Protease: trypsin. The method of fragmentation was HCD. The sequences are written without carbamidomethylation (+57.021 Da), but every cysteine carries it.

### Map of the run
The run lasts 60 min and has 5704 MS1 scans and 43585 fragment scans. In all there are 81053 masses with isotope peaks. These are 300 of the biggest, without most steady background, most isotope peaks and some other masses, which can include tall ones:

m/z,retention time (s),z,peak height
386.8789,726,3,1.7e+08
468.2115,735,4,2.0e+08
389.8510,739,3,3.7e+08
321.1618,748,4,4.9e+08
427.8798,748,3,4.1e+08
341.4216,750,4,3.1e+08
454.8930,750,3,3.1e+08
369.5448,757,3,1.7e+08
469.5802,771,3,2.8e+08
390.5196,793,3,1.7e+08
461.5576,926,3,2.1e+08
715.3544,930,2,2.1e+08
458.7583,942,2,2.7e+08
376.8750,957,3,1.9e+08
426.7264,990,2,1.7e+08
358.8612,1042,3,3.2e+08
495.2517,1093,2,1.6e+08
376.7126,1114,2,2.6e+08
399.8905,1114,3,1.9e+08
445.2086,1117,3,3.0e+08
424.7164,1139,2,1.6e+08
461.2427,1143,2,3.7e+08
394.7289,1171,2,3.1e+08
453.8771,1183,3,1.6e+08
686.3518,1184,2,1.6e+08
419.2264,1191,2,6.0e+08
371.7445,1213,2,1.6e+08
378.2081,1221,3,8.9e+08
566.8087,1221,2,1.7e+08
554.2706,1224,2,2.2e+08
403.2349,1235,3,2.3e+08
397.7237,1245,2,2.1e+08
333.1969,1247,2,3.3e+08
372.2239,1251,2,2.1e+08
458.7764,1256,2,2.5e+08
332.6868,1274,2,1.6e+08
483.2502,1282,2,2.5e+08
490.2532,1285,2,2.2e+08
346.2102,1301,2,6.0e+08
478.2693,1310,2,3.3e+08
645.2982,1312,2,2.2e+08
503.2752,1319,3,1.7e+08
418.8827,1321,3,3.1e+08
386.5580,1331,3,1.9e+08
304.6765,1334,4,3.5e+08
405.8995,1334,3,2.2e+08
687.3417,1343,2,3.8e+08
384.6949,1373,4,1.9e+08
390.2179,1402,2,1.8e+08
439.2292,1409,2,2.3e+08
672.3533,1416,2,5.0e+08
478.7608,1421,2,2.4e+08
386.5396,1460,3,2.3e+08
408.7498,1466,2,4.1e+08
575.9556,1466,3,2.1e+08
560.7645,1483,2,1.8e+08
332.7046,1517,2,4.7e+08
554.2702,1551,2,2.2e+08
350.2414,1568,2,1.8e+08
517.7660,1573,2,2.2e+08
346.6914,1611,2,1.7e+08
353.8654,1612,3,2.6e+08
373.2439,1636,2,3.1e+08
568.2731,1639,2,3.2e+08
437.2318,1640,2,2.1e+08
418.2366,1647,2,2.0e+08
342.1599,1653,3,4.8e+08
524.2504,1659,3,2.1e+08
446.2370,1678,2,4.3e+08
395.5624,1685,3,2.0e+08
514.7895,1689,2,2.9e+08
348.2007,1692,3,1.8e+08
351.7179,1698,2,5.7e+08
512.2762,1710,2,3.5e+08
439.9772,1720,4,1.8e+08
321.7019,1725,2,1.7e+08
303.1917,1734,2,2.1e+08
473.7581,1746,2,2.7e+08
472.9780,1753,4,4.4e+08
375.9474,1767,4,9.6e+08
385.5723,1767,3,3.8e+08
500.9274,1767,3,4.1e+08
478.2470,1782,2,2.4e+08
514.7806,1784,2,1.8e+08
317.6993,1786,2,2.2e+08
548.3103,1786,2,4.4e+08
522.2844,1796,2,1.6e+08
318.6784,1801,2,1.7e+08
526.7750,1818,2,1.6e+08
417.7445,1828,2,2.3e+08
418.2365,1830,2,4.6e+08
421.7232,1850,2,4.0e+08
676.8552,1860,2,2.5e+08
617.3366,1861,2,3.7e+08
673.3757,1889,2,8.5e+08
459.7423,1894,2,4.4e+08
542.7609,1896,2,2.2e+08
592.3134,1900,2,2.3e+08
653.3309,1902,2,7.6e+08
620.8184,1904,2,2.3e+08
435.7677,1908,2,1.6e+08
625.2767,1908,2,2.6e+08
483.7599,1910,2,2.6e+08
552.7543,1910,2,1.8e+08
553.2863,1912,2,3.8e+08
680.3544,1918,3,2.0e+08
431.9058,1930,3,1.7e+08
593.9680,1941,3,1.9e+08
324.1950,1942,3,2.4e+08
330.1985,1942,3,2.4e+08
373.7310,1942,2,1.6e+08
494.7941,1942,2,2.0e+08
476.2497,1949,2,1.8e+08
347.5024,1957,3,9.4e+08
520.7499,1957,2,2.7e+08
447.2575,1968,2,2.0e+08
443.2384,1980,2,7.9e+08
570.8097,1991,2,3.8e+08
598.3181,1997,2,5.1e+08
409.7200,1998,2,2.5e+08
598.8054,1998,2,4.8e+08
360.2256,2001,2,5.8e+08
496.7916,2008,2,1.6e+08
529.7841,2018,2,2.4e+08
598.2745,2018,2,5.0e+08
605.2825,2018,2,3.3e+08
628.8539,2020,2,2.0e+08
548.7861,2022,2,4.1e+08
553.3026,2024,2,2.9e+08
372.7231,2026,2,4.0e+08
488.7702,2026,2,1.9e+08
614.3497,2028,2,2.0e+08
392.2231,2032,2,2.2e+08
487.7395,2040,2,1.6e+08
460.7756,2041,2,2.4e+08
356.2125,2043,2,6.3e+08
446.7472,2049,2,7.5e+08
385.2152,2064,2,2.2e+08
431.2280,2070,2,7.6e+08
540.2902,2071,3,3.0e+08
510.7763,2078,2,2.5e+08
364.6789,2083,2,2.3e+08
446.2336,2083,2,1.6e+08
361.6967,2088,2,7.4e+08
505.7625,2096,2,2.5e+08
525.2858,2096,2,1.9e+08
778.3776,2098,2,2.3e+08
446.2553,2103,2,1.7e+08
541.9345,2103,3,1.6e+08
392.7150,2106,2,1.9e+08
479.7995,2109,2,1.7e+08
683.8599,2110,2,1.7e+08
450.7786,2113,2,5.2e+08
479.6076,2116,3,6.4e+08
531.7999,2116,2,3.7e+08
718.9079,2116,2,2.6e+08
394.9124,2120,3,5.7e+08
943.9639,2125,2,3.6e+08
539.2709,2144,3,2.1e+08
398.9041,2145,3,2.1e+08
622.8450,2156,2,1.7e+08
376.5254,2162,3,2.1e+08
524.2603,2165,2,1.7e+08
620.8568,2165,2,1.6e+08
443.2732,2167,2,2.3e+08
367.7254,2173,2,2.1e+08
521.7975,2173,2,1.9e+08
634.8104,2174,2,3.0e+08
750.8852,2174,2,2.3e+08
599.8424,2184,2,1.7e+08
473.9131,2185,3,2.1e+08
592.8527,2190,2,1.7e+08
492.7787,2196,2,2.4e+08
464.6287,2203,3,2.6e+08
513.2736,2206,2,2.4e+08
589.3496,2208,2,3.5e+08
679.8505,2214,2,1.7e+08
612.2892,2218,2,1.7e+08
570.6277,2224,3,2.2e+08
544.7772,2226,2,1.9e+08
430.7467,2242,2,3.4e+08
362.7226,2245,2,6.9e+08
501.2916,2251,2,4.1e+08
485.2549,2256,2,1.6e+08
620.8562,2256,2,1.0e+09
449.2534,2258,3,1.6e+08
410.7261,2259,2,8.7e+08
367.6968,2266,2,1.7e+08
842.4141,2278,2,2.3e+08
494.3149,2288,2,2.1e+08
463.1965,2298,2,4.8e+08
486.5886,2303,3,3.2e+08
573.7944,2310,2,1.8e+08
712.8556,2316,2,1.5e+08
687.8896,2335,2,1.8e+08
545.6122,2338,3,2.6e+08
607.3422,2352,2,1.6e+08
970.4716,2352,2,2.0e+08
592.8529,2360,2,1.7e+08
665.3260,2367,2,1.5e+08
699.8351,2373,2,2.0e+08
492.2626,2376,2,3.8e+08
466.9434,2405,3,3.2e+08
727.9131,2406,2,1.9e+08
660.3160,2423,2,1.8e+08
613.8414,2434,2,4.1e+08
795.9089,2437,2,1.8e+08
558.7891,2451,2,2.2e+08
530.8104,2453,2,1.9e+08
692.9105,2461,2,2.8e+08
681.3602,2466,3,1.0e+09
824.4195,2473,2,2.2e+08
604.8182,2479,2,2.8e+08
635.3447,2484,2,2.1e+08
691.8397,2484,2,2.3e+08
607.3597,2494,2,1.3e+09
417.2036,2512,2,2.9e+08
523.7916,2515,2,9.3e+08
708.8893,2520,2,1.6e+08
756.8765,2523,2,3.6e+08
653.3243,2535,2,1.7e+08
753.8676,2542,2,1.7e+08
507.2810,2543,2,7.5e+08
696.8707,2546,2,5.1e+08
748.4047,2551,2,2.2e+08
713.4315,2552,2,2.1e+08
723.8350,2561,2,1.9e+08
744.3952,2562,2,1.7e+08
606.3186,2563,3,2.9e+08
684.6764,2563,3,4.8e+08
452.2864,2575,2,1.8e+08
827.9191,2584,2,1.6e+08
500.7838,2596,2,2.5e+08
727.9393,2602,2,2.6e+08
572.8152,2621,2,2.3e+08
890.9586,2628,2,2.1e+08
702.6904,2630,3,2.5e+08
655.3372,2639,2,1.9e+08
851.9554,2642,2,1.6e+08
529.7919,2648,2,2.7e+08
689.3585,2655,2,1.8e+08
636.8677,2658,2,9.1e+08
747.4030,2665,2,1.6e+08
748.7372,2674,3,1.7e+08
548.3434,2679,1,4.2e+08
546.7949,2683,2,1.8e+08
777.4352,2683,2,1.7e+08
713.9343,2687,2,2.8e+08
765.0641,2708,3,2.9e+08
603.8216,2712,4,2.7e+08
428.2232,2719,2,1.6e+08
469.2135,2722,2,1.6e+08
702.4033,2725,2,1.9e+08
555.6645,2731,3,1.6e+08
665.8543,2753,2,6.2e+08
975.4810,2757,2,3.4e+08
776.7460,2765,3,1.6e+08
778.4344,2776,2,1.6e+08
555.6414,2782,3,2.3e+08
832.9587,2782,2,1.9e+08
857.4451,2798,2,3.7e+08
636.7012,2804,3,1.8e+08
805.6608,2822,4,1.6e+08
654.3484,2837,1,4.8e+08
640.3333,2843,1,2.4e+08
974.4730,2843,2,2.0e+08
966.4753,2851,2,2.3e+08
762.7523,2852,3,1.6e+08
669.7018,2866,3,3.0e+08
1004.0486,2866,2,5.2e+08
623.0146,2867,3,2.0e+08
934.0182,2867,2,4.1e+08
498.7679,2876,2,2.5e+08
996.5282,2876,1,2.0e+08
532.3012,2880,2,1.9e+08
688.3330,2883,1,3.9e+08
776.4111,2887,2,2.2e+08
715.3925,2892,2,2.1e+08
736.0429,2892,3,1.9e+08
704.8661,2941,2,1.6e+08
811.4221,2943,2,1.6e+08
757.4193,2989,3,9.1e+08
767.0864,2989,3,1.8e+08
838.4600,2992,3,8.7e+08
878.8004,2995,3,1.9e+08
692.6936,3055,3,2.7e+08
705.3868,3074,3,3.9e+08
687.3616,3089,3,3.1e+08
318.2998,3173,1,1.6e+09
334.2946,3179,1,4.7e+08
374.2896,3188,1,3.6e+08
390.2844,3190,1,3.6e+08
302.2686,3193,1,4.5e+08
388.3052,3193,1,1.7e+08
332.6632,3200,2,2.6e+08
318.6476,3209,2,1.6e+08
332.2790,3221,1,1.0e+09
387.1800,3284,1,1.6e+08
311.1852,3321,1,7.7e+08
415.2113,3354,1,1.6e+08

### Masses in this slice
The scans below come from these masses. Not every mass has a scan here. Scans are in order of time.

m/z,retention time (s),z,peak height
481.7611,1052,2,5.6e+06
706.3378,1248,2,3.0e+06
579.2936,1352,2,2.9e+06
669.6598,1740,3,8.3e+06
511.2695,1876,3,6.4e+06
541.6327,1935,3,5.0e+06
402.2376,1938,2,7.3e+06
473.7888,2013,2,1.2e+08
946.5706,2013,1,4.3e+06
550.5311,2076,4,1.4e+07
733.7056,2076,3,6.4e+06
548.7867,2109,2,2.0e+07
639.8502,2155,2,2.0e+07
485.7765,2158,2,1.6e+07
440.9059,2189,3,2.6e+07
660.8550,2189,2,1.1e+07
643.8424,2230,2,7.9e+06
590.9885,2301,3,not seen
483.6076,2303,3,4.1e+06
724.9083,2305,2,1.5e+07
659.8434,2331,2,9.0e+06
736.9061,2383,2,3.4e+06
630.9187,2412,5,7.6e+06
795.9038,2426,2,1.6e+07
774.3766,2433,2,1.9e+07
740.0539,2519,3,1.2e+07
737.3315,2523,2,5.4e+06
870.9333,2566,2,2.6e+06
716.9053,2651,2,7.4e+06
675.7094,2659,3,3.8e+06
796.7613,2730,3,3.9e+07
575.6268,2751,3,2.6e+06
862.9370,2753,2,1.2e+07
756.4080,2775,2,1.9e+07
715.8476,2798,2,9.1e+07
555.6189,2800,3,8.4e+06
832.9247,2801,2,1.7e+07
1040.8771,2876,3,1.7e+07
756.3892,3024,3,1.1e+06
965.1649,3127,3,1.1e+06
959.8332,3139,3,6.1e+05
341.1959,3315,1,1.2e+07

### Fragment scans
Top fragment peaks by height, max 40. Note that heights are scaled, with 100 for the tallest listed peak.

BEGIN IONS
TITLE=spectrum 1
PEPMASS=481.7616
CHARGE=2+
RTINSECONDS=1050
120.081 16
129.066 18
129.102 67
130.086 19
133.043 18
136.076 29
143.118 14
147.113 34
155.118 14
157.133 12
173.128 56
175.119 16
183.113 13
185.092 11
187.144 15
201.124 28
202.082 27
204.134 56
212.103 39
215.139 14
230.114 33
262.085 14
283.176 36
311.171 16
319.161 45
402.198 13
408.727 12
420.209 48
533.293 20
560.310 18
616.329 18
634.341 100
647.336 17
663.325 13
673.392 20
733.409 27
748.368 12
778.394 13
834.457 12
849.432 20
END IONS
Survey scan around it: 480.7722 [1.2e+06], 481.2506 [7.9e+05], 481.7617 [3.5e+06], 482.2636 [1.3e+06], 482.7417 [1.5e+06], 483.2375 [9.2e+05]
Top hit: GATVTLTN[Deamidated]GK
Estimated probability: 99%
Competing matches: none
Peak labels: 634.34 (y6); 129.10 (y1-H2O); 173.13 (internal TV-CO); 204.13 (y2); 420.21 (y4); 319.16 (y3); 212.10 (b3-H2O); 147.11 (y1); 230.11 (b3); 201.12 (internal TV); 733.41 (y7); 533.29 (y5); 130.09 (y1-NH3); 129.07 (b2); 616.33 (y6-H2O); 311.17 (b4-H2O); 187.14 (internal TL-CO); 215.14 (internal TL); 183.11 (internal TV-H2O); 402.20 (y4-H2O); 408.73 (y8-H2O++); 834.46 (y8)

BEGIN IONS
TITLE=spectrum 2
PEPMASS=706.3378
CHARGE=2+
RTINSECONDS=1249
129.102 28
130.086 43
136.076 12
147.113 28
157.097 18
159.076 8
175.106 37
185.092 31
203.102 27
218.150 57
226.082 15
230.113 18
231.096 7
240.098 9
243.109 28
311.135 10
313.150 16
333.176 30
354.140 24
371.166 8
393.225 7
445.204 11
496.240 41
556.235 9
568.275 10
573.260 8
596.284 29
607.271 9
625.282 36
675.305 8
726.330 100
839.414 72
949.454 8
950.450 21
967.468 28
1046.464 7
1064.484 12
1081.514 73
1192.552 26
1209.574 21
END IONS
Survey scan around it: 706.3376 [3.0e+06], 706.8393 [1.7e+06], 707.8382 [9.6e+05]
Top hit: TTQNQLTEYDAK
Estimated probability: 99%
Competing matches: none
Peak labels: 726.33 (y6); 1081.51 (y9); 839.41 (y7); 218.15 (y2); 130.09 (y1-NH3); 496.24 (y4); 175.11 (a2); 625.28 (y5); 185.09 (b2-H2O); 333.18 (y3); 596.28 (y10-H2O++); 967.47 (y8); 147.11 (y1); 243.11 (internal QN); 129.10 (y1-H2O); 203.10 (b2); 1192.55 (y10-NH3); 950.45 (y8-NH3); 1209.57 (y10); 230.11 (internal TQ); 313.15 (b3-H2O); 136.08 (Imm-Y); 1064.48 (y9-NH3); 445.20 (b4); 607.27 (y5-H2O); 556.24 (b5-NH3); 371.17 (internal QNQ); 573.26 (b5); 949.45 (y8-H2O); 231.10 (internal TE)

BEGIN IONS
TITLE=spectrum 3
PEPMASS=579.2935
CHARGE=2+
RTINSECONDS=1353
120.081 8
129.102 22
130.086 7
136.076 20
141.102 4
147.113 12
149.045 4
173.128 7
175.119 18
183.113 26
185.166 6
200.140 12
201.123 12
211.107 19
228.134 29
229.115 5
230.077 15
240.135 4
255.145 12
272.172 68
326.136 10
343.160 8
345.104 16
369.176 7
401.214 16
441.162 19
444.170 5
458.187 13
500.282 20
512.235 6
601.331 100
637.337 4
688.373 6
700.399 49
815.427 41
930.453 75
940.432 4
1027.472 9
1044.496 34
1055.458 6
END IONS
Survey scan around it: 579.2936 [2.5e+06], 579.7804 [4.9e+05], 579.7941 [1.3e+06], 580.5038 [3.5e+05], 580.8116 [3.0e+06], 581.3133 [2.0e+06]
Top hit: LNDDVTVEPR
Estimated probability: 99%
Competing matches: none
Peak labels: 601.33 (y5); 930.45 (y8); 272.17 (y2); 700.40 (y6); 815.43 (y7); 1044.50 (y9); 228.13 (b2); 183.11 (internal VT-H2O); 500.28 (y4); 441.16 (b4-NH3); 211.11 (b2-NH3); 175.12 (y1); 401.21 (y3); 345.10 (internal NDD); 230.08 (internal ND); 458.19 (b4); 201.12 (internal VT); 200.14 (a2); 255.15 (y2-NH3); 326.14 (b3-NH3); 1027.47 (y9-NH3); 343.16 (b3); 173.13 (internal VT-CO); 444.17 (internal NDDV)

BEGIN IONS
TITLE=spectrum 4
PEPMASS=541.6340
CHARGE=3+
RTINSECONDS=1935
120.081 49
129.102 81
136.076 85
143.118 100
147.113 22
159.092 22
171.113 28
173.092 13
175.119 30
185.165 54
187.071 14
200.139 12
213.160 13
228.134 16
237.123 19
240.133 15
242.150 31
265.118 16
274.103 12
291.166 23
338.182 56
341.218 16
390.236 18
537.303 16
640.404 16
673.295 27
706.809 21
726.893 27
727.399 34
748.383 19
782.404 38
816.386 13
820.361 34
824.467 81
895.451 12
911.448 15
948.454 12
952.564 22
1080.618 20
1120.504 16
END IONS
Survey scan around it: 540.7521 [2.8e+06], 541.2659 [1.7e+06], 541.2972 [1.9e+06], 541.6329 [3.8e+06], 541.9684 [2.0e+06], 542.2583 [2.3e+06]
Top hit: AVGESVQKPLLYYR
Estimated probability: 90%
Competing matches: none
Peak labels: 143.12 (a2); 136.08 (Imm-Y); 824.47 (y6); 338.18 (y2); 782.40 (b8-NH3); 727.40 (y12++ M+1); 175.12 (y1); 171.11 (b2); 726.89 (y12++); 952.56 (y7); 1080.62 (y8); 390.24 (internal LLY); 228.13 (b3); 187.07 (internal GE); 274.10 (internal GES); 200.14 (a3)
Apparently also in the isolation window: LVYEGDKFGYDYR (3+), giving 213.16 (b2); 673.30 (y5); 820.36 (y6); 948.45 (y7); 1120.50 (y9)

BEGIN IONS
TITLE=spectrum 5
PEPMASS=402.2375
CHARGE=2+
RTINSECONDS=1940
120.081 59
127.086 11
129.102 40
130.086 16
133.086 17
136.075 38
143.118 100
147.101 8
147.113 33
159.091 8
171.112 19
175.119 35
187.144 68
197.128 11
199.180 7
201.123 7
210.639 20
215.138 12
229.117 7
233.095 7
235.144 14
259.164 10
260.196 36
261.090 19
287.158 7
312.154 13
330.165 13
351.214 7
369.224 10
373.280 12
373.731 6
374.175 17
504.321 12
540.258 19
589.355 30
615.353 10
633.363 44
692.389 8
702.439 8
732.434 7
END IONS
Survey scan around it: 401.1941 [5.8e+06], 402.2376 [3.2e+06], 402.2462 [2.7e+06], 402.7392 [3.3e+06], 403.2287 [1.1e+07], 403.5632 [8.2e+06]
Top hit: AVEMILK
Estimated probability: 99%
Competing matches: none
Peak labels: 143.12 (a2); 633.36 (y5); 129.10 (y1-H2O); 260.20 (y2); 147.11 (y1); 171.11 (b2); 374.18 (internal EMI); 130.09 (y1-NH3); 373.28 (y3); 504.32 (y4); 615.35 (y5-H2O); 732.43 (y6)

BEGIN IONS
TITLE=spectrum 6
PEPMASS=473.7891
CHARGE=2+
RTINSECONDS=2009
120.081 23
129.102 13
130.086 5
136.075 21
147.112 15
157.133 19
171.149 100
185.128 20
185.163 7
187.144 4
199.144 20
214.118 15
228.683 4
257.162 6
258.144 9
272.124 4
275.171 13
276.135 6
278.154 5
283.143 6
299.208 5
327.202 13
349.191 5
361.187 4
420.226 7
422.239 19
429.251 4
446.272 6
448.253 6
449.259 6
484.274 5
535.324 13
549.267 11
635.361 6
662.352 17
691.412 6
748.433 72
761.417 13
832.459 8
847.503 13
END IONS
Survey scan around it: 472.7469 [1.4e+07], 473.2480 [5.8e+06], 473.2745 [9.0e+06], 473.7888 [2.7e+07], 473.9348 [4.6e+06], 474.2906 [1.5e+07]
Top hit: VVGGVLFQK
Estimated probability: 99%
Competing matches: none
Peak labels: 171.15 (a2); 748.43 (y7); 120.08 (Imm-F); 199.14 (b2); 422.24 (y3); 214.12 (internal VGG); 147.11 (y1); 275.17 (y2); 847.50 (y8); 327.20 (internal GGVL); 129.10 (y1-H2O); 535.32 (y4); 258.14 (y2-NH3); 276.14 (internal FQ); 691.41 (y6); 257.16 (y2-H2O); 130.09 (y1-NH3)

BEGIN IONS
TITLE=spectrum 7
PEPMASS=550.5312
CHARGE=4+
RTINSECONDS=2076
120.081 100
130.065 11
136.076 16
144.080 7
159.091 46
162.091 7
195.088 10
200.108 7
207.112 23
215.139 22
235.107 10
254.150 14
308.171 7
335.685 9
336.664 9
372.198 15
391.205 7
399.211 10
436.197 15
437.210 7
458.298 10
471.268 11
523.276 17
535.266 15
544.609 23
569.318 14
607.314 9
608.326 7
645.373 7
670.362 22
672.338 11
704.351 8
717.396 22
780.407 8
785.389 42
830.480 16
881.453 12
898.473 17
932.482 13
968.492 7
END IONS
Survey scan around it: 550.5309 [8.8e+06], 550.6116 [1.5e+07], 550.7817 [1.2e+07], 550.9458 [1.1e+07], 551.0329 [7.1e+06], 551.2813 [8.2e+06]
Top hit: FSTGGNNRPAIWIDTGIHSR
Estimated probability: 90%
Competing matches: none
Peak labels: 120.08 (Imm-F); 159.09 (Imm-W); 785.39 (y7); 207.11 (a2); 670.36 (y6); 898.47 (y8); 569.32 (y5); 932.48 (y17++); 881.45 (y8-NH3); 399.21 (y3); 235.11 (b2); 335.69 (y6++); 308.17 (internal GIH); 200.11 (y3++)

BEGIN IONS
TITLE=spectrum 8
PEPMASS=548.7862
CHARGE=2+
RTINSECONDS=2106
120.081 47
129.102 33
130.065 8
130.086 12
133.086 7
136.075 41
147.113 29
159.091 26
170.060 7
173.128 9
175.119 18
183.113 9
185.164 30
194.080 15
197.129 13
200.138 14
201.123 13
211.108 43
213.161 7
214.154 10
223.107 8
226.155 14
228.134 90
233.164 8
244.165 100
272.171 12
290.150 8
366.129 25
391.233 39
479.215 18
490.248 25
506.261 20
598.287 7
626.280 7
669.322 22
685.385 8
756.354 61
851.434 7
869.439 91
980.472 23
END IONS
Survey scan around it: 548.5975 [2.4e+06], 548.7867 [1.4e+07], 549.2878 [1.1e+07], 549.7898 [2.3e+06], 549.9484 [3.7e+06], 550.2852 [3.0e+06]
Top hit: VQLSYDFPK
Estimated probability: 99%
Competing matches: none
Peak labels: 244.17 (y2); 869.44 (y7); 228.13 (b2); 756.35 (y6); 120.08 (Imm-F); 211.11 (b2-NH3); 136.08 (Imm-Y); 391.23 (y3); 129.10 (y1-H2O); 147.11 (y1); 490.25 (y8-H2O++); 366.13 (internal SYD); 980.47 (y8-NH3); 669.32 (y5); 506.26 (y4); 479.22 (internal LSYD); 226.16 (y2-H2O); 200.14 (a2); 201.12 (internal LS); 130.09 (y1-NH3); 183.11 (internal LS-H2O); 173.13 (internal LS-CO); 851.43 (y7-H2O)

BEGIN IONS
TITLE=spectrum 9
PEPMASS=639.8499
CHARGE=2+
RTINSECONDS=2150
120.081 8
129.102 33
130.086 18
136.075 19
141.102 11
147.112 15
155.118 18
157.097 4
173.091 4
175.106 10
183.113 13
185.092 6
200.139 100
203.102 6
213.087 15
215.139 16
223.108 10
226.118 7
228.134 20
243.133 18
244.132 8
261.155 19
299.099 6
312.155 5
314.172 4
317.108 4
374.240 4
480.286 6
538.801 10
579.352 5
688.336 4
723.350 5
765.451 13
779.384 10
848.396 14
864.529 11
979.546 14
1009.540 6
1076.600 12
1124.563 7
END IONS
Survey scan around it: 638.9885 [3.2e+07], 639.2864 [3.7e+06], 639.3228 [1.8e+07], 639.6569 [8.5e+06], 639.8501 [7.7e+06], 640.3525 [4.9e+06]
Top hit: TTPDVSVVYGLK
Estimated probability: 99%
Competing matches: none
Peak labels: 129.10 (y1-H2O); 136.08 (Imm-Y); 130.09 (y1-NH3); 147.11 (y1); 979.55 (y9); 765.45 (y7); 1076.60 (y10); 864.53 (y8); 175.11 (a2); 538.80 (y10++); 203.10 (b2); 185.09 (b2-H2O); 480.29 (y4); 312.16 (internal PDV); 579.35 (y5)

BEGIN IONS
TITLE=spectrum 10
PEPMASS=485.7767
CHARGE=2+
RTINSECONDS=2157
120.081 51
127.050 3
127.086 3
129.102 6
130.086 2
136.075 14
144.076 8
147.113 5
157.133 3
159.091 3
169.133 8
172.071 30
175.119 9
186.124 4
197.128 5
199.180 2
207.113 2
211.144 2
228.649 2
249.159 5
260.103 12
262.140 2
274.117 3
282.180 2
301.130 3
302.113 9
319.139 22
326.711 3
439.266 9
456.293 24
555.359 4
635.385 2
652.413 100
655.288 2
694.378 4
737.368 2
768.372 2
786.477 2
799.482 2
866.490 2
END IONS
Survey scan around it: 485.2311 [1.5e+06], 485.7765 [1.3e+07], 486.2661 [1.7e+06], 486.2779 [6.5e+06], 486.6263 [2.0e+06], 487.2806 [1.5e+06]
Top hit: NGFPVPLAR
Estimated probability: 99%
Competing matches: none
Peak labels: 652.41 (y6); 120.08 (Imm-F); 172.07 (b2); 456.29 (y4); 319.14 (b3); 175.12 (y1); 302.11 (b3-NH3); 439.27 (y4-NH3); 169.13 (internal PV-CO); 144.08 (a2); 197.13 (internal PV); 555.36 (y5); 301.13 (b3-H2O); 326.71 (y6++); 228.65 (y4++); 211.14 (internal PL); 635.39 (y6-NH3); 799.48 (y7); 282.18 (internal PLA)

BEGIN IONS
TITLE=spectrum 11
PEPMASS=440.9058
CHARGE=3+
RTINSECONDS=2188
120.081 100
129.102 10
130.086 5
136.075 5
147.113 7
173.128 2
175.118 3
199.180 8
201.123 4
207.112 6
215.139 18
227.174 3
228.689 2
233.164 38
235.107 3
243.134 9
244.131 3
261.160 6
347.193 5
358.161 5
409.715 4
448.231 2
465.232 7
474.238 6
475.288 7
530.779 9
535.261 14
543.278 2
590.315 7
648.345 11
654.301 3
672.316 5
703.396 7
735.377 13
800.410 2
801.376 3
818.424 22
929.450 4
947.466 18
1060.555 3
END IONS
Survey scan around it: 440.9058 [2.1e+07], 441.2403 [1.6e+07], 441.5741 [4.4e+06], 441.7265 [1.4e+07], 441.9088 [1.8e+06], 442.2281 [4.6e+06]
Top hit: FILEDLDKAEK
Estimated probability: 99%
Competing matches: none
Peak labels: 120.08 (Imm-F); 233.16 (a2); 818.42 (y7); 215.14 (internal LE-CO); 947.47 (y8); 129.10 (y1-H2O); 243.13 (internal LE); 530.78 (y9++); 199.18 (internal IL-CO); 475.29 (y4); 147.11 (y1); 590.32 (y5); 465.23 (y8-H2O++); 703.40 (y6); 261.16 (b2); 474.24 (y8++); 358.16 (internal LED); 130.09 (y1-NH3); 347.19 (y3); 929.45 (y8-H2O); 409.72 (y7++); 244.13 (internal DK); 227.17 (internal IL); 1060.56 (y9); 800.41 (y7-H2O)

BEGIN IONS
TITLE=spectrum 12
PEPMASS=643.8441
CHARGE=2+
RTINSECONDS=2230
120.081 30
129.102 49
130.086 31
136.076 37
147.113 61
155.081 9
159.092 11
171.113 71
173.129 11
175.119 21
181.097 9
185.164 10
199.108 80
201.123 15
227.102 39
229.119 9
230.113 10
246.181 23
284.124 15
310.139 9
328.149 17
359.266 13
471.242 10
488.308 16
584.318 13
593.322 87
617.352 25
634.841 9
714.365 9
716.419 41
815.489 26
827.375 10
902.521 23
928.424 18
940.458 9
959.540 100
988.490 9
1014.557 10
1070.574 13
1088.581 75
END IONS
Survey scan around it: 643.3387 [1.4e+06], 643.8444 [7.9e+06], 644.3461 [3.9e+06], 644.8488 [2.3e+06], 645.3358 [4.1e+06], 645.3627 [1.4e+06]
Top hit: TPEGSVVEELVK
Estimated probability: 99%
Competing matches: none
Peak labels: 959.54 (y9); 593.32 (y11++); 199.11 (b2); 1088.58 (y10); 171.11 (a2); 147.11 (y1); 129.10 (y1-H2O); 716.42 (y6); 227.10 (internal PE); 130.09 (y1-NH3); 815.49 (y7); 617.35 (y5); 902.52 (y8); 246.18 (y2); 928.42 (b9); 328.15 (b3); 488.31 (y4); 201.12 (internal VE-CO); 284.12 (internal PEG); 1070.57 (y10-H2O); 359.27 (y3); 584.32 (y11-H2O++); 471.24 (internal VEEL); 310.14 (b3-H2O); 634.84 (p-H2O++); 229.12 (internal VE); 181.10 (b2-H2O)

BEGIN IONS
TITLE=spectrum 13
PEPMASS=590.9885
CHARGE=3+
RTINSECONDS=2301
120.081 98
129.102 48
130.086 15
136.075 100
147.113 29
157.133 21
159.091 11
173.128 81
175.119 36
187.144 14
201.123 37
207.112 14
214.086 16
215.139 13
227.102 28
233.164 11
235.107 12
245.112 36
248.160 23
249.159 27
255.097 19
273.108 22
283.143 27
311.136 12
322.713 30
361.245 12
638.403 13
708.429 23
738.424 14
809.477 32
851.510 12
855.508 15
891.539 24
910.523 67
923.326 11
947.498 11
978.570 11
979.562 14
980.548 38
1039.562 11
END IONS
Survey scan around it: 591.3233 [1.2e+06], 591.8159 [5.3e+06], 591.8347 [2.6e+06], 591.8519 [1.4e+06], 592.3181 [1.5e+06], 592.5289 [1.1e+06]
Top hit: LYGPTNFSPIINHVAK
Estimated probability: 60%
Competing matches: something else [40%]
Peak labels: 136.08 (Imm-Y); 120.08 (Imm-F); 129.10 (y1-H2O); 201.12 (y2-NH3); 147.11 (y1); 249.16 (a2); 891.54 (y8); 130.09 (y1-NH3); 978.57 (y9)

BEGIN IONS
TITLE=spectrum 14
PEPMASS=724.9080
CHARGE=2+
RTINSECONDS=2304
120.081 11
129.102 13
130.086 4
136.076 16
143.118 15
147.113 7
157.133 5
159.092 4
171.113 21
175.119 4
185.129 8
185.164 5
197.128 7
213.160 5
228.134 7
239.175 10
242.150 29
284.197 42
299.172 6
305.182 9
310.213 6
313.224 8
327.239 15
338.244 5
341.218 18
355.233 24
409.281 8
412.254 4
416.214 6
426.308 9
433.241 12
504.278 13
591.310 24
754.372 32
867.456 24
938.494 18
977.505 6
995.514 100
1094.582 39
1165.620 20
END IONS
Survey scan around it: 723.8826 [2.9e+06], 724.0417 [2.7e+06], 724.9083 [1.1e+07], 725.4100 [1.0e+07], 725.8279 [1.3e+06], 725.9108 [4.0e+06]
Top hit: LGLAVGALYSAQGTK
Estimated probability: 99%
Competing matches: none
Peak labels: 995.51 (y10); 284.20 (b3); 1094.58 (y11); 754.37 (y7); 242.15 (internal GLA); 591.31 (y6); 867.46 (y8); 355.23 (b4); 171.11 (b2); 1165.62 (y12); 938.49 (y9); 341.22 (internal GLAV); 136.08 (Imm-Y); 143.12 (a2); 327.24 (a4); 504.28 (y5); 129.10 (y1-H2O); 433.24 (y4); 305.18 (y3); 185.13 (internal LA); 147.11 (y1); 228.13 (internal AVG); 977.51 (y10-H2O); 299.17 (internal AVGA); 416.21 (y4-NH3); 157.13 (internal LA-CO); 130.09 (y1-NH3)

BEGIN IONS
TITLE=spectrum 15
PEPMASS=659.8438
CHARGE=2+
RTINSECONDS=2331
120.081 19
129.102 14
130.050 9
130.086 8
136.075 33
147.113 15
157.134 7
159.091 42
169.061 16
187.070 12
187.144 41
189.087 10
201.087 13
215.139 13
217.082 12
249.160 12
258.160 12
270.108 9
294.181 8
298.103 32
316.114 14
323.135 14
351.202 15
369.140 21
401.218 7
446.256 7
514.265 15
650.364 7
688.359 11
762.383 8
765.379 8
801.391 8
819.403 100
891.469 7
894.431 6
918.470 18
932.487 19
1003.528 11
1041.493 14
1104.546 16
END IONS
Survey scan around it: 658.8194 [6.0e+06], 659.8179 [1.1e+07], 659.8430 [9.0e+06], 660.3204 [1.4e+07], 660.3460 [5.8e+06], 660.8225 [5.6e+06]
Top hit: TLWVMNQGLEK
Estimated probability: 99%
Competing matches: none
Peak labels: 819.40 (y7); 159.09 (Imm-W); 187.14 (a2); 918.47 (y8); 1104.55 (y9); 147.11 (y1); 129.10 (y1-H2O); 215.14 (b2); 688.36 (y6); 801.39 (y7-H2O); 130.09 (y1-NH3); 446.26 (y4); 401.22 (b3)

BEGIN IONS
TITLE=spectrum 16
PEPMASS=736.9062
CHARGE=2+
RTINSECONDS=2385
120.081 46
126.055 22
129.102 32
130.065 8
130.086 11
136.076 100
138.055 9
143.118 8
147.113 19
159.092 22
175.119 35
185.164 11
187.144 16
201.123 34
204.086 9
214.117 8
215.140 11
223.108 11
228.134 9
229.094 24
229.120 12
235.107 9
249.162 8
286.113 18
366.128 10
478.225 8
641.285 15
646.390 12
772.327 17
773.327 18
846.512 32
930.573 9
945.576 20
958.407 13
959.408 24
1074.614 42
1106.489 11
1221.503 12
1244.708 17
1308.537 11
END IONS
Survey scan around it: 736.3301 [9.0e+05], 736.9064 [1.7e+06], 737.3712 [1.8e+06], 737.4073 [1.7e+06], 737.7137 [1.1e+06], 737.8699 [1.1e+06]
Top hit: NNGIEVSLTGSIIR
Estimated probability: 99%
Competing matches: none
Peak labels: 1074.61 (y10); 175.12 (y1); 846.51 (y8); 229.09 (b2); 945.58 (y9); 286.11 (b3); 1244.71 (y12); 646.39 (y6)

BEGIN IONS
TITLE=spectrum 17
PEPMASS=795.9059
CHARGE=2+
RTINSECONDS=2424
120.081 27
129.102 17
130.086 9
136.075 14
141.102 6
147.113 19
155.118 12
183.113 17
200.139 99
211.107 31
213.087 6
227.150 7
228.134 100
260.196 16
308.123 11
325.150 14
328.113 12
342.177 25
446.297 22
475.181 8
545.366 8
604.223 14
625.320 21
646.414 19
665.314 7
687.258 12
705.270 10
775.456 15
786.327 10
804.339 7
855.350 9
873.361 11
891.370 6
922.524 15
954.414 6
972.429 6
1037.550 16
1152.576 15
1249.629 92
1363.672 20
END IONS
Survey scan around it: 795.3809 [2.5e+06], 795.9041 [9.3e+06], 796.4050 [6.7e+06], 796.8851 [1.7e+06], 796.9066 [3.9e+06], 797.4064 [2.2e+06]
Top hit: NLNPDDFE[Methyl]SVSVLK
Estimated probability: 45%
Competing matches: something else [55%]
Peak labels: 228.13 (b2); 200.14 (a2); 1249.63 (y11); 211.11 (b2-NH3); 120.08 (Imm-F); 342.18 (b3); 446.30 (y4); 625.32 (y11++); 1363.67 (y12); 147.11 (y1); 129.10 (y1-H2O); 1037.55 (y9); 260.20 (y2); 1152.58 (y10); 775.46 (y7); 922.52 (y8); 325.15 (b3-NH3); 328.11 (internal PDD); 705.27 (internal PDDFE[Methyl]S); 130.09 (y1-NH3); 545.37 (y5); 475.18 (internal PDDF); 213.09 (internal PD)

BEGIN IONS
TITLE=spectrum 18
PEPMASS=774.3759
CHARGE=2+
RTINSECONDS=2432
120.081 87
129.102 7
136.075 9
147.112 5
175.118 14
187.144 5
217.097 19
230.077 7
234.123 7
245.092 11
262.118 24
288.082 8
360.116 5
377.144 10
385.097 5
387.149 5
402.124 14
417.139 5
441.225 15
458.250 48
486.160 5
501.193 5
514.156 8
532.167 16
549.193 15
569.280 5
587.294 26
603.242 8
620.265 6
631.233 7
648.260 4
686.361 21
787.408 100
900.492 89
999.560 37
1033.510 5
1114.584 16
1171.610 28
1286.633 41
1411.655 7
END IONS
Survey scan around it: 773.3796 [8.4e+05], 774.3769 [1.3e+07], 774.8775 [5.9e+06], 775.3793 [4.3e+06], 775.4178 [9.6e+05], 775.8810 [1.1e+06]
Top hit: FNDGDVITVEPWR
Estimated probability: 98%
Competing matches: none
Peak labels: 787.41 (y6); 900.49 (y7); 120.08 (Imm-F); 458.25 (y3); 1286.63 (y11); 999.56 (y8); 1171.61 (y10); 587.29 (y4); 262.12 (b2); 686.36 (y5); 532.17 (b5-NH3); 1114.58 (y9); 549.19 (b5); 441.23 (y3-NH3); 402.12 (internal NDGD); 175.12 (y1); 245.09 (b2-NH3); 377.14 (b3); 288.08 (internal DGD); 230.08 (internal ND); 234.12 (a2); 631.23 (b6-NH3); 620.27 (a6); 417.14 (b4-NH3); 387.15 (internal DGDV); 569.28 (y4-H2O); 360.12 (b3-NH3); 648.26 (b6)

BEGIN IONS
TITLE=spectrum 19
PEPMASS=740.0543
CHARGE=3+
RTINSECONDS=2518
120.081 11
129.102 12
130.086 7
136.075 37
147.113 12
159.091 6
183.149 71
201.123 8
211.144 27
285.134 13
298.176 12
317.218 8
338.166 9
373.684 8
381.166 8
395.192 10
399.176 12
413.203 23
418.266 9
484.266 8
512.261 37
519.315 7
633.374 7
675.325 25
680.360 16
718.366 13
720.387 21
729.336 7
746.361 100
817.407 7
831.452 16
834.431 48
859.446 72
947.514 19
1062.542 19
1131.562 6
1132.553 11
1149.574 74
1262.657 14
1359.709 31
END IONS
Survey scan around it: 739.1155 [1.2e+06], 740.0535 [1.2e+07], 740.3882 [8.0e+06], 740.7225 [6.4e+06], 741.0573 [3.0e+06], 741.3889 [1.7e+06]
Top hit: HFNIYAIPISDINSNTTGLK
Estimated probability: 99%
Competing matches: none
Peak labels: 746.36 (b6); 1149.57 (y11); 859.45 (b7); 183.15 (internal IP-CO); 834.43 (y8); 136.08 (Imm-Y); 512.26 (b4); 1359.71 (y13); 211.14 (internal IP); 675.33 (b5); 413.20 (internal PISD); 720.39 (y7); 1062.54 (y10); 947.51 (y9); 680.36 (y13++); 831.45 (a7); 1262.66 (y12); 718.37 (a6); 285.13 (b2); 399.18 (b3); 147.11 (y1); 298.18 (internal PIS); 129.10 (y1-H2O); 1132.55 (y11-NH3); 120.08 (Imm-F); 338.17 (b5++); 418.27 (y4); 484.27 (a4); 381.17 (b3-H2O); 373.68 (b6++); 201.12 (y4-NH3++); 317.22 (y3); 817.41 (y8-NH3); 519.32 (y5); 729.34 (b6-NH3); 130.09 (y1-NH3); 1131.56 (y11-H2O)

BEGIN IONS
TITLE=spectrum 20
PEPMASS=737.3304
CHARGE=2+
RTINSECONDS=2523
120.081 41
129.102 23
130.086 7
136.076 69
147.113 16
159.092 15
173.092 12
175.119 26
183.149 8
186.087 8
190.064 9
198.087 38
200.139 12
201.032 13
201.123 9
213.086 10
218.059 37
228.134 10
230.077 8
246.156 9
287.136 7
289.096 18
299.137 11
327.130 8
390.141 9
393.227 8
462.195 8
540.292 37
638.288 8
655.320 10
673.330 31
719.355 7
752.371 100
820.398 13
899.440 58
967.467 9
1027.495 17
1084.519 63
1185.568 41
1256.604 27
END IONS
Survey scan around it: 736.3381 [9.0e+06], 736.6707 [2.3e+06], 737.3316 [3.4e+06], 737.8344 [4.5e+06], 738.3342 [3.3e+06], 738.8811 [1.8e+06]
Top hit: GCATGQFPDFFAR
Estimated probability: 99%
Competing matches: none
Peak labels: 752.37 (y6); 1084.52 (y9); 899.44 (y7); 1185.57 (y10); 120.08 (Imm-F); 218.06 (b2); 540.29 (y4); 1256.60 (y11); 175.12 (y1); 289.10 (b3); 1027.50 (y8); 173.09 (internal AT); 213.09 (internal PD); 655.32 (y5); 246.16 (y2); 190.06 (a2); 390.14 (b4); 186.09 (internal GQ); 393.23 (y3); 638.29 (y5-NH3); 287.14 (internal TGQ)

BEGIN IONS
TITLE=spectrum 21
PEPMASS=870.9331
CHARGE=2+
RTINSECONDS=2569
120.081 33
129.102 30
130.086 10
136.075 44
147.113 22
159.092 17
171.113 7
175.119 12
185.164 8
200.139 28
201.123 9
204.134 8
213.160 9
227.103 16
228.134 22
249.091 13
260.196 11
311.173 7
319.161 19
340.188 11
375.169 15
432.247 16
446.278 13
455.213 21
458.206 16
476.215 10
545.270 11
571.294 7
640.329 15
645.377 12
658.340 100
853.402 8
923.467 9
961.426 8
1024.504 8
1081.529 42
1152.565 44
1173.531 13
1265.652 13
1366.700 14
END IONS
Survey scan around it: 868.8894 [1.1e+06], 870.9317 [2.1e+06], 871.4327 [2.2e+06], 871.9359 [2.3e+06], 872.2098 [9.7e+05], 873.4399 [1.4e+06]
Top hit: NLM[Oxidation]TLAGTYDQAWLK
Estimated probability: 99%
Competing matches: none
Peak labels: 136.08 (Imm-Y); 1152.57 (y10); 1081.53 (y9); 129.10 (y1-H2O); 200.14 (a2); 147.11 (y1); 228.13 (b2); 159.09 (Imm-W); 458.21 (b4-H2O); 375.17 (b3); 1366.70 (y12); 1265.65 (y11); 446.28 (y3); 249.09 (internal M[Oxidation]T); 645.38 (y5); 260.20 (y2); 130.09 (y1-NH3); 476.22 (b4); 923.47 (y7); 1024.50 (y8); 571.29 (b5-H2O); 311.17 (b3-CH4SO)

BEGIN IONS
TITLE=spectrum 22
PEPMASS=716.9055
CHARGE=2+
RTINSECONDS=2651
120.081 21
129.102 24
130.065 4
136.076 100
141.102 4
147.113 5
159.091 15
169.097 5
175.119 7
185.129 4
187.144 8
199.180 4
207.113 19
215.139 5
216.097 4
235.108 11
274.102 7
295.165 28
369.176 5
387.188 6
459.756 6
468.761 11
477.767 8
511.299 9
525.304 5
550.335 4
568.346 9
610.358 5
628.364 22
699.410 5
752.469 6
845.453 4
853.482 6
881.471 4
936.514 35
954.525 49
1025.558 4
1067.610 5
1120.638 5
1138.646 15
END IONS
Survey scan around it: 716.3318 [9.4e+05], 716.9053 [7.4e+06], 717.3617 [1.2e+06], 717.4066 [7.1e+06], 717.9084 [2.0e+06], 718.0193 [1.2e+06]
Top hit: GDTIKLPAGTIAYL
Estimated probability: 99%
Competing matches: none
Peak labels: 136.08 (Imm-Y); 954.53 (b10); 936.51 (b10-H2O); 295.17 (y2); 628.36 (b6); 207.11 (internal AY-CO); 1138.65 (b12); 468.76 (b10-H2O++); 235.11 (internal AY); 187.14 (internal TI-CO); 477.77 (b10++); 274.10 (b3); 387.19 (b4); 853.48 (b9); 1067.61 (b11); 169.10 (internal PA); 369.18 (b4-H2O); 525.30 (b11-H2O++); 610.36 (b6-H2O); 215.14 (internal TI); 1120.64 (b12-H2O); 185.13 (internal IA); 141.10 (internal PA-CO)

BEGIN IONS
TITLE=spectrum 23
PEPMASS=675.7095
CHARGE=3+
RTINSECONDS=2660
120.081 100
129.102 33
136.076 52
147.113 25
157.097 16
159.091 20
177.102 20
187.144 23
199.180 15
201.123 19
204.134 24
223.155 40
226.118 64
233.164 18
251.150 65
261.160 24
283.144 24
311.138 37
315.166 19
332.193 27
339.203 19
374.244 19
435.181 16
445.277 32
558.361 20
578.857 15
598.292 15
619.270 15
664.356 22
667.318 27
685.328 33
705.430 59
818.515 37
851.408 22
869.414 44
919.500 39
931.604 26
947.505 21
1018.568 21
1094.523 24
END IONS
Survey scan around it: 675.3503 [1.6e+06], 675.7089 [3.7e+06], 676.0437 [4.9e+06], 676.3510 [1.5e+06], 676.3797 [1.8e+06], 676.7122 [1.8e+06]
Top hit: HLPSYSPSPQLIFIIQGK
Estimated probability: 99%
Competing matches: none
Peak labels: 120.08 (Imm-F); 251.15 (b2); 226.12 (internal PQ); 705.43 (y6); 136.08 (Imm-Y); 869.41 (b8); 223.16 (a2); 818.52 (y7); 129.10 (y1-H2O); 685.33 (b6); 445.28 (y4); 332.19 (y3); 667.32 (b6-H2O); 931.60 (y8); 147.11 (y1); 1094.52 (b10); 204.13 (y2); 261.16 (internal IF); 851.41 (b8-H2O); 558.36 (y5); 339.20 (internal PQL); 374.24 (internal LIF); 315.17 (y3-NH3); 233.16 (internal IF-CO); 578.86 (y10++); 598.29 (b5); 619.27 (internal PSYSPS)

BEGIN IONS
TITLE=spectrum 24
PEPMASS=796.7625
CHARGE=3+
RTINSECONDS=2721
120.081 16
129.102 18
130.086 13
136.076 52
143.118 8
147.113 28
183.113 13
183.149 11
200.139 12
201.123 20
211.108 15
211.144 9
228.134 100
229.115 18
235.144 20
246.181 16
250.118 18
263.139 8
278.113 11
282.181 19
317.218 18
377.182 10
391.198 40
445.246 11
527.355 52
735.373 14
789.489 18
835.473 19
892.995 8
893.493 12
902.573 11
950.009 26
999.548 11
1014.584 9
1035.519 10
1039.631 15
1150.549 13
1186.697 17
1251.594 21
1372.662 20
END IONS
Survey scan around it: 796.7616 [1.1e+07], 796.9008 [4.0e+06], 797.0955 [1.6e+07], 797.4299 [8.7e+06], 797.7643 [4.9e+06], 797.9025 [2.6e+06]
Top hit: INYVNN[Deamidated]GGGAQIFHIYVPIAVK
Estimated probability: 95%
Competing matches: none
Peak labels: 228.13 (b2); 527.36 (y5); 136.08 (Imm-Y); 391.20 (b3); 147.11 (y1); 950.01 (y18++); 235.14 (internal YV-CO); 282.18 (internal PIA); 835.47 (y16++); 129.10 (y1-H2O); 250.12 (internal NY-CO); 317.22 (y3); 789.49 (y7); 1186.70 (y10); 246.18 (y2); 120.08 (Imm-F); 1039.63 (y9); 211.11 (b2-NH3); 130.09 (y1-NH3); 893.49 (y17++ M+1); 200.14 (a2); 278.11 (internal NY); 183.15 (internal PI-CO); 902.57 (y8); 999.55 (y19++); 377.18 (internal NYV); 211.14 (internal PI); 893.00 (y17++); 263.14 (internal YV)

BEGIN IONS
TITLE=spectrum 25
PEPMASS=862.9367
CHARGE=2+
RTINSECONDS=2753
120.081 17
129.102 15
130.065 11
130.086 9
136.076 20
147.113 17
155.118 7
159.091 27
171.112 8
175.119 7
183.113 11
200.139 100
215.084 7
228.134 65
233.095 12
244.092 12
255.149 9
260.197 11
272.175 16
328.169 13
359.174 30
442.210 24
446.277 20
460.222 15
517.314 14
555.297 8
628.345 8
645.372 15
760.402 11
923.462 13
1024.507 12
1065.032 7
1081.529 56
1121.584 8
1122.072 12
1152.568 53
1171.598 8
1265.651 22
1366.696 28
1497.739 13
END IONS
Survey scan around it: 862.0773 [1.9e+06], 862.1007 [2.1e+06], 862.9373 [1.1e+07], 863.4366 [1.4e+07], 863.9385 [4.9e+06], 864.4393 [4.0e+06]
Relative to scan 21, the neutral mass is about 15.99 Da lighter. The peaks in common include scan 21's y3, y5, y7, y8, y9, y10, y11 and y12. Shifted by that mass: that scan's b3 to 359.17, b4 to 460.22.
Top hit: NLMTLAGTYDQAWLK
Estimated probability: 99%
Competing matches: none
Peak labels: 200.14 (a2); 228.13 (b2); 1081.53 (y9); 1152.57 (y10); 359.17 (b3); 1366.70 (y12); 159.09 (Imm-W); 442.21 (b4-H2O); 1265.65 (y11); 136.08 (Imm-Y); 446.28 (y3); 147.11 (y1); 645.37 (y5); 460.22 (b4); 129.10 (y1-H2O); 517.31 (y4); 923.46 (y7); 1497.74 (y13); 233.10 (internal MT); 244.09 (internal DQ); 1024.51 (y8); 760.40 (y6); 260.20 (y2); 130.09 (y1-NH3); 628.35 (y5-NH3); 555.30 (b5-H2O); 215.08 (internal MT-H2O)

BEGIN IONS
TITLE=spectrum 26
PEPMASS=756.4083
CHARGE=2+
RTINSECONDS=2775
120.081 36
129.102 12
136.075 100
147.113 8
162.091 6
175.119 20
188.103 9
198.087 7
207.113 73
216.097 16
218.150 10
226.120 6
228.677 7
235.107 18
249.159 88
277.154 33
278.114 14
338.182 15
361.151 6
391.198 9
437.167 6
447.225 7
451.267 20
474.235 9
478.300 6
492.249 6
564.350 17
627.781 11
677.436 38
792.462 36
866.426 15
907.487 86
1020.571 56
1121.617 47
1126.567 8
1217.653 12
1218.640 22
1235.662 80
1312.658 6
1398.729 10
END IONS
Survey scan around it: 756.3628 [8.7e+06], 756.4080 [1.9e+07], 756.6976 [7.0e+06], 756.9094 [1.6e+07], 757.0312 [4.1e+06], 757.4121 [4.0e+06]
Top hit: LYNTLDDLLLYR
Estimated probability: 99%
Competing matches: none
Peak labels: 136.08 (Imm-Y); 249.16 (a2); 907.49 (y7); 1235.66 (y10); 1020.57 (y8); 1121.62 (y9); 677.44 (y5); 792.46 (y6); 277.15 (b2); 1218.64 (y10-NH3); 175.12 (y1); 451.27 (y3); 564.35 (y4); 216.10 (internal NT); 338.18 (y2); 278.11 (internal YN); 1217.65 (y10-H2O); 1398.73 (y11); 474.24 (b4-H2O); 188.10 (internal NT-CO); 391.20 (b3); 198.09 (internal NT-H2O); 492.25 (b4)

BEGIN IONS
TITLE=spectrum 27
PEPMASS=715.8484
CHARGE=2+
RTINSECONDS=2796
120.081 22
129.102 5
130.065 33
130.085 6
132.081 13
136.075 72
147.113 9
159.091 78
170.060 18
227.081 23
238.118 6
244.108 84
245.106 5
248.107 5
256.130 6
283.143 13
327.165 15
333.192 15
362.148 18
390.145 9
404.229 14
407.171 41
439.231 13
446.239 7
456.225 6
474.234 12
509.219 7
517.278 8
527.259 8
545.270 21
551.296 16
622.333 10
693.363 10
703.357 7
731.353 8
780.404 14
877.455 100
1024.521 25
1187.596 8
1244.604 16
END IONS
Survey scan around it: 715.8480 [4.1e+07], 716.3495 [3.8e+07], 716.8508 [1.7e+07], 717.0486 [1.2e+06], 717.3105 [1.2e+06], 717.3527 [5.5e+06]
Top hit: WGYFPSAAFAWK
Estimated probability: 99%
Competing matches: none
Peak labels: 877.46 (y8); 244.11 (b2); 159.09 (Imm-W); 136.08 (Imm-Y); 407.17 (b3); 1024.52 (y9); 120.08 (Imm-F); 545.27 (internal PSAAFA); 551.30 (y4); 1244.60 (y11); 327.17 (internal PSAA); 333.19 (y2); 404.23 (y3); 780.40 (y7); 439.23 (y8++); 474.23 (internal PSAAF); 622.33 (y5); 147.11 (y1); 1187.60 (y10); 238.12 (internal PSA-H2O); 256.13 (internal PSA); 130.09 (y1-NH3); 129.10 (y1-H2O)

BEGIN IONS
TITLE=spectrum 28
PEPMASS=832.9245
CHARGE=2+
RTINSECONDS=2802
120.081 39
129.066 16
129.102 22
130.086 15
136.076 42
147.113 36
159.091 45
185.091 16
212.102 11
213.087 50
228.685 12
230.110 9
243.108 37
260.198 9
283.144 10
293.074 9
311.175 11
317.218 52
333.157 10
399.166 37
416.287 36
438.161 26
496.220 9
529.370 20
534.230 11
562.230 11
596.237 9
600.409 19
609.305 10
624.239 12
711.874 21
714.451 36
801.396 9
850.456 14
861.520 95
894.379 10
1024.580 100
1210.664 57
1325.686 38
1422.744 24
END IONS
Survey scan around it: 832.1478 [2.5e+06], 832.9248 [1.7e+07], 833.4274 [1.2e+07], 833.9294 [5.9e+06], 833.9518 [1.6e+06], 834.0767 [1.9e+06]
Top hit: AGNPDWYFNALVGLK
Estimated probability: 99%
Competing matches: none
Peak labels: 1024.58 (y9); 861.52 (y8); 1210.66 (y10); 317.22 (y3); 213.09 (internal PD); 159.09 (Imm-W); 136.08 (Imm-Y); 120.08 (Imm-F); 1325.69 (y11); 243.11 (b3); 399.17 (internal PDW); 714.45 (y7); 147.11 (y1); 416.29 (y4); 438.16 (b5-NH3); 1422.74 (y12); 129.10 (y1-H2O); 711.87 (y12++); 529.37 (y5); 600.41 (y6); 185.09 (internal PD-CO); 129.07 (b2); 130.09 (y1-NH3); 624.24 (b6-NH3); 212.10 (internal NP); 562.23 (internal PDWY); 333.16 (internal FNA); 260.20 (y2); 496.22 (internal YFNA)

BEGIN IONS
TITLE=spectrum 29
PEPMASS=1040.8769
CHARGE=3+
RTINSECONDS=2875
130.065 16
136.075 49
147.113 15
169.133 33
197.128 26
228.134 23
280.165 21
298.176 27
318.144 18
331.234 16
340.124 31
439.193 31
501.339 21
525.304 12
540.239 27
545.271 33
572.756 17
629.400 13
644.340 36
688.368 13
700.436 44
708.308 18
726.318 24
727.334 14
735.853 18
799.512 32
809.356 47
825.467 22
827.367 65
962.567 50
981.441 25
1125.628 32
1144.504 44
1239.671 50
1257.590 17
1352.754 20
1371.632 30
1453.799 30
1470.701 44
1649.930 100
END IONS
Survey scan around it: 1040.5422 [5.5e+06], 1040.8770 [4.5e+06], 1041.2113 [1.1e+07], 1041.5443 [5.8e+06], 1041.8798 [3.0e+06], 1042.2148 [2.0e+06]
Top hit: SDHVTWTPGYINVPVTLNYYVAQGLALK selected as M+1
Estimated probability: 99%
Competing matches: none
Peak labels: 1649.93 (y15); 827.37 (b7); 962.57 (y9); 1239.67 (y11); 136.08 (Imm-Y); 809.36 (b7-H2O); 1144.50 (b10); 700.44 (y7); 1470.70 (b13); 644.34 (internal PGYINV); 545.27 (internal PGYIN); 169.13 (internal VP-CO); 1125.63 (y10); 340.12 (b3); 439.19 (b4); 1453.80 (y13); 1371.63 (b12); 540.24 (b5); 298.18 (internal PVT); 197.13 (internal VP); 981.44 (b9); 726.32 (b6); 228.13 (internal IN); 825.47 (y15++); 280.17 (internal PVT-H2O); 501.34 (y5); 1352.75 (y12); 708.31 (b6-H2O); 735.85 (b13++); 318.14 (internal PGY); 572.76 (b10++); 1257.59 (b11); 331.23 (y3); 147.11 (y1); 727.33 (b13-NH3++); 688.37 (internal PVTLNY); 629.40 (y6); 525.30 (internal PVTLN)

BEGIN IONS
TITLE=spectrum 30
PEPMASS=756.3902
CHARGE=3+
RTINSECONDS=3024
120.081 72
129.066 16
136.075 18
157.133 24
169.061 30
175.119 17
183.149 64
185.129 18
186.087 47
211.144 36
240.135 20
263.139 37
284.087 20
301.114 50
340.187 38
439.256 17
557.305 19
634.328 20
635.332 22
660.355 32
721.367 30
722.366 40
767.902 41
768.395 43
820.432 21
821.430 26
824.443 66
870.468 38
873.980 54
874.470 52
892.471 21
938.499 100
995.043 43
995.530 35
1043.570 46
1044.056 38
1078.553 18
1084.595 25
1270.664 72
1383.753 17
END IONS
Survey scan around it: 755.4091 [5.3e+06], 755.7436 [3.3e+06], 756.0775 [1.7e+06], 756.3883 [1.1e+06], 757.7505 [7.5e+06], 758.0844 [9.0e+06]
Top hit: GQDAGGVLDAIGETIAEIAHTTK
Estimated probability: 90%
Competing matches: none
Peak labels: 1270.66 (y12); 301.11 (b3); 186.09 (b2); 870.47 (y8); 169.06 (b2-NH3); 1084.60 (y10); 284.09 (b3-NH3); 557.31 (y5); 1383.75 (y13)

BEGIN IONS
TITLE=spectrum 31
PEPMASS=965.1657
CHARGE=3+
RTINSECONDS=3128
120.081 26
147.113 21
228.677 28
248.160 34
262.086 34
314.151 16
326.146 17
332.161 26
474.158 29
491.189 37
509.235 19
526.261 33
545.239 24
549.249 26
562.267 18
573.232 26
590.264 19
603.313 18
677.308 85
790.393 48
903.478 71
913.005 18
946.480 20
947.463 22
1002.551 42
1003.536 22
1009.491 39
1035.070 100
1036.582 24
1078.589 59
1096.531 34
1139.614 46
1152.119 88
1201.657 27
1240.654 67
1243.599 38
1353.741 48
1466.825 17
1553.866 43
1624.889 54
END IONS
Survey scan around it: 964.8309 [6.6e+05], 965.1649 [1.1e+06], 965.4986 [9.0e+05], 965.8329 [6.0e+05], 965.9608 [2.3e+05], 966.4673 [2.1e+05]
Top hit: AGTNM[Oxidation]VFSPFSIASLLTHVLLGAGDETK selected as M+1
Estimated probability: 99%
Competing matches: none
Peak labels: 1035.07 (y20++); 1152.12 (y22++); 677.31 (y7); 903.48 (y9); 1240.65 (y12); 1078.59 (y21++); 1624.89 (y16); 790.39 (y8); 1353.74 (y13); 1139.61 (y11); 1553.87 (y15); 1002.55 (y10); 491.19 (b5); 262.09 (internal NM[Oxidation]); 248.16 (y2); 526.26 (b6-CH4SO); 474.16 (b5-NH3); 1201.66 (y23++); 549.25 (y5); 573.23 (b6-NH3); 120.08 (Imm-F); 332.16 (internal FSP); 147.11 (y1); 590.26 (b6); 562.27 (a6); 913.01 (y18++); 603.31 (internal PFSIAS); 1466.83 (y14); 326.15 (b4-H2O); 314.15 (internal FSP-H2O)

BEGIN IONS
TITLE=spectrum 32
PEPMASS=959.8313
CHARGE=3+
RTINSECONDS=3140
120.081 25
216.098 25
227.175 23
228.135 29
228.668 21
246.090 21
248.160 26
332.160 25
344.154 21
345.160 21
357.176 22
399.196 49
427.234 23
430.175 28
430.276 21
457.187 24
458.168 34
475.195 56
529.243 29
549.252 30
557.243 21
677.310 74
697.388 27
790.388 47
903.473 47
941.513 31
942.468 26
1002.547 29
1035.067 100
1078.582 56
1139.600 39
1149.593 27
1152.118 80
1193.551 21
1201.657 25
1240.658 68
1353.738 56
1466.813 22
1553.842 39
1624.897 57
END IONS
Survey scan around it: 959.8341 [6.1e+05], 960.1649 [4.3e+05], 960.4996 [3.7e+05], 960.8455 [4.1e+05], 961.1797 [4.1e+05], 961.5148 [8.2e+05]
Top hit: AGTNMVFSPFSIASLLTHVLLGAGDETK selected as M+1
Estimated probability: 99%
Competing matches: none
Peak labels: 1035.07 (y20++); 1152.12 (y22++); 677.31 (y7); 1240.66 (y12); 1624.90 (y16); 1353.74 (y13); 475.20 (b5); 1078.58 (y21++); 903.47 (y9); 790.39 (y8); 1139.60 (y11); 1553.84 (y15); 458.17 (b5-NH3); 549.25 (y5); 1002.55 (y10); 248.16 (y2); 120.08 (Imm-F); 1201.66 (y23++); 332.16 (internal FSP); 216.10 (internal TN); 457.19 (b5-H2O); 227.18 (internal LL); 1466.81 (y14); 557.24 (b6-NH3); 345.16 (internal NMV); 344.15 (b4); 246.09 (internal NM)

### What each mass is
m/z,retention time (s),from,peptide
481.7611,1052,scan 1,GATVTLTN[Deamidated]GK
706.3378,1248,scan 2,TTQNQLTEYDAK
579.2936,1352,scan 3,LNDDVTVEPR
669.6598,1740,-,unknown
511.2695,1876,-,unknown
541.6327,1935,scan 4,AVGESVQKPLLYYR
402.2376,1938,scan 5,AVEMILK
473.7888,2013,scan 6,VVGGVLFQK
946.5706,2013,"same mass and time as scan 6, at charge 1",VVGGVLFQK
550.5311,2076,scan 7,FSTGGNNRPAIWIDTGIHSR
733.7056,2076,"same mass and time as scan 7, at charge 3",FSTGGNNRPAIWIDTGIHSR
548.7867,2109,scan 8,VQLSYDFPK
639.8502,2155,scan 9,TTPDVSVVYGLK
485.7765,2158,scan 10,NGFPVPLAR
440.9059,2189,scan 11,FILEDLDKAEK
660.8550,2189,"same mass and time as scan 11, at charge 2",FILEDLDKAEK
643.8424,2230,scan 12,TPEGSVVEELVK
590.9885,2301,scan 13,LYGPTNFSPIINHVAK (uncertain)
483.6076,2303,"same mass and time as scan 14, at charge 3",LGLAVGALYSAQGTK
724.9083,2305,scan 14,LGLAVGALYSAQGTK
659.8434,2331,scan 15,TLWVMNQGLEK
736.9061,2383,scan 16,NNGIEVSLTGSIIR
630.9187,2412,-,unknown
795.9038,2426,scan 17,NLNPDDFE[Methyl]SVSVLK (only a guess)
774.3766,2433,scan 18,FNDGDVITVEPWR
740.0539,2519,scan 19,HFNIYAIPISDINSNTTGLK
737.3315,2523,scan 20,GCATGQFPDFFAR
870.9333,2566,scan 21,NLM[Oxidation]TLAGTYDQAWLK
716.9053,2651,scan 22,GDTIKLPAGTIAYL
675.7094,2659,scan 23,HLPSYSPSPQLIFIIQGK
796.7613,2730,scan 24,INYVNN[Deamidated]GGGAQIFHIYVPIAVK
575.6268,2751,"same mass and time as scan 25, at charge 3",NLMTLAGTYDQAWLK
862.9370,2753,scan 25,NLMTLAGTYDQAWLK
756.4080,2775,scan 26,LYNTLDDLLLYR
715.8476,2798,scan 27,WGYFPSAAFAWK
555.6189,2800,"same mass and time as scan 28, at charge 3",AGNPDWYFNALVGLK
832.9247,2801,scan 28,AGNPDWYFNALVGLK
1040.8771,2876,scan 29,SDHVTWTPGYINVPVTLNYYVAQGLALK selected as M+1
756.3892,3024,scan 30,GQDAGGVLDAIGETIAEIAHTTK
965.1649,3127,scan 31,AGTNM[Oxidation]VFSPFSIASLLTHVLLGAGDETK selected as M+1
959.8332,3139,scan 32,AGTNMVFSPFSIASLLTHVLLGAGDETK selected as M+1
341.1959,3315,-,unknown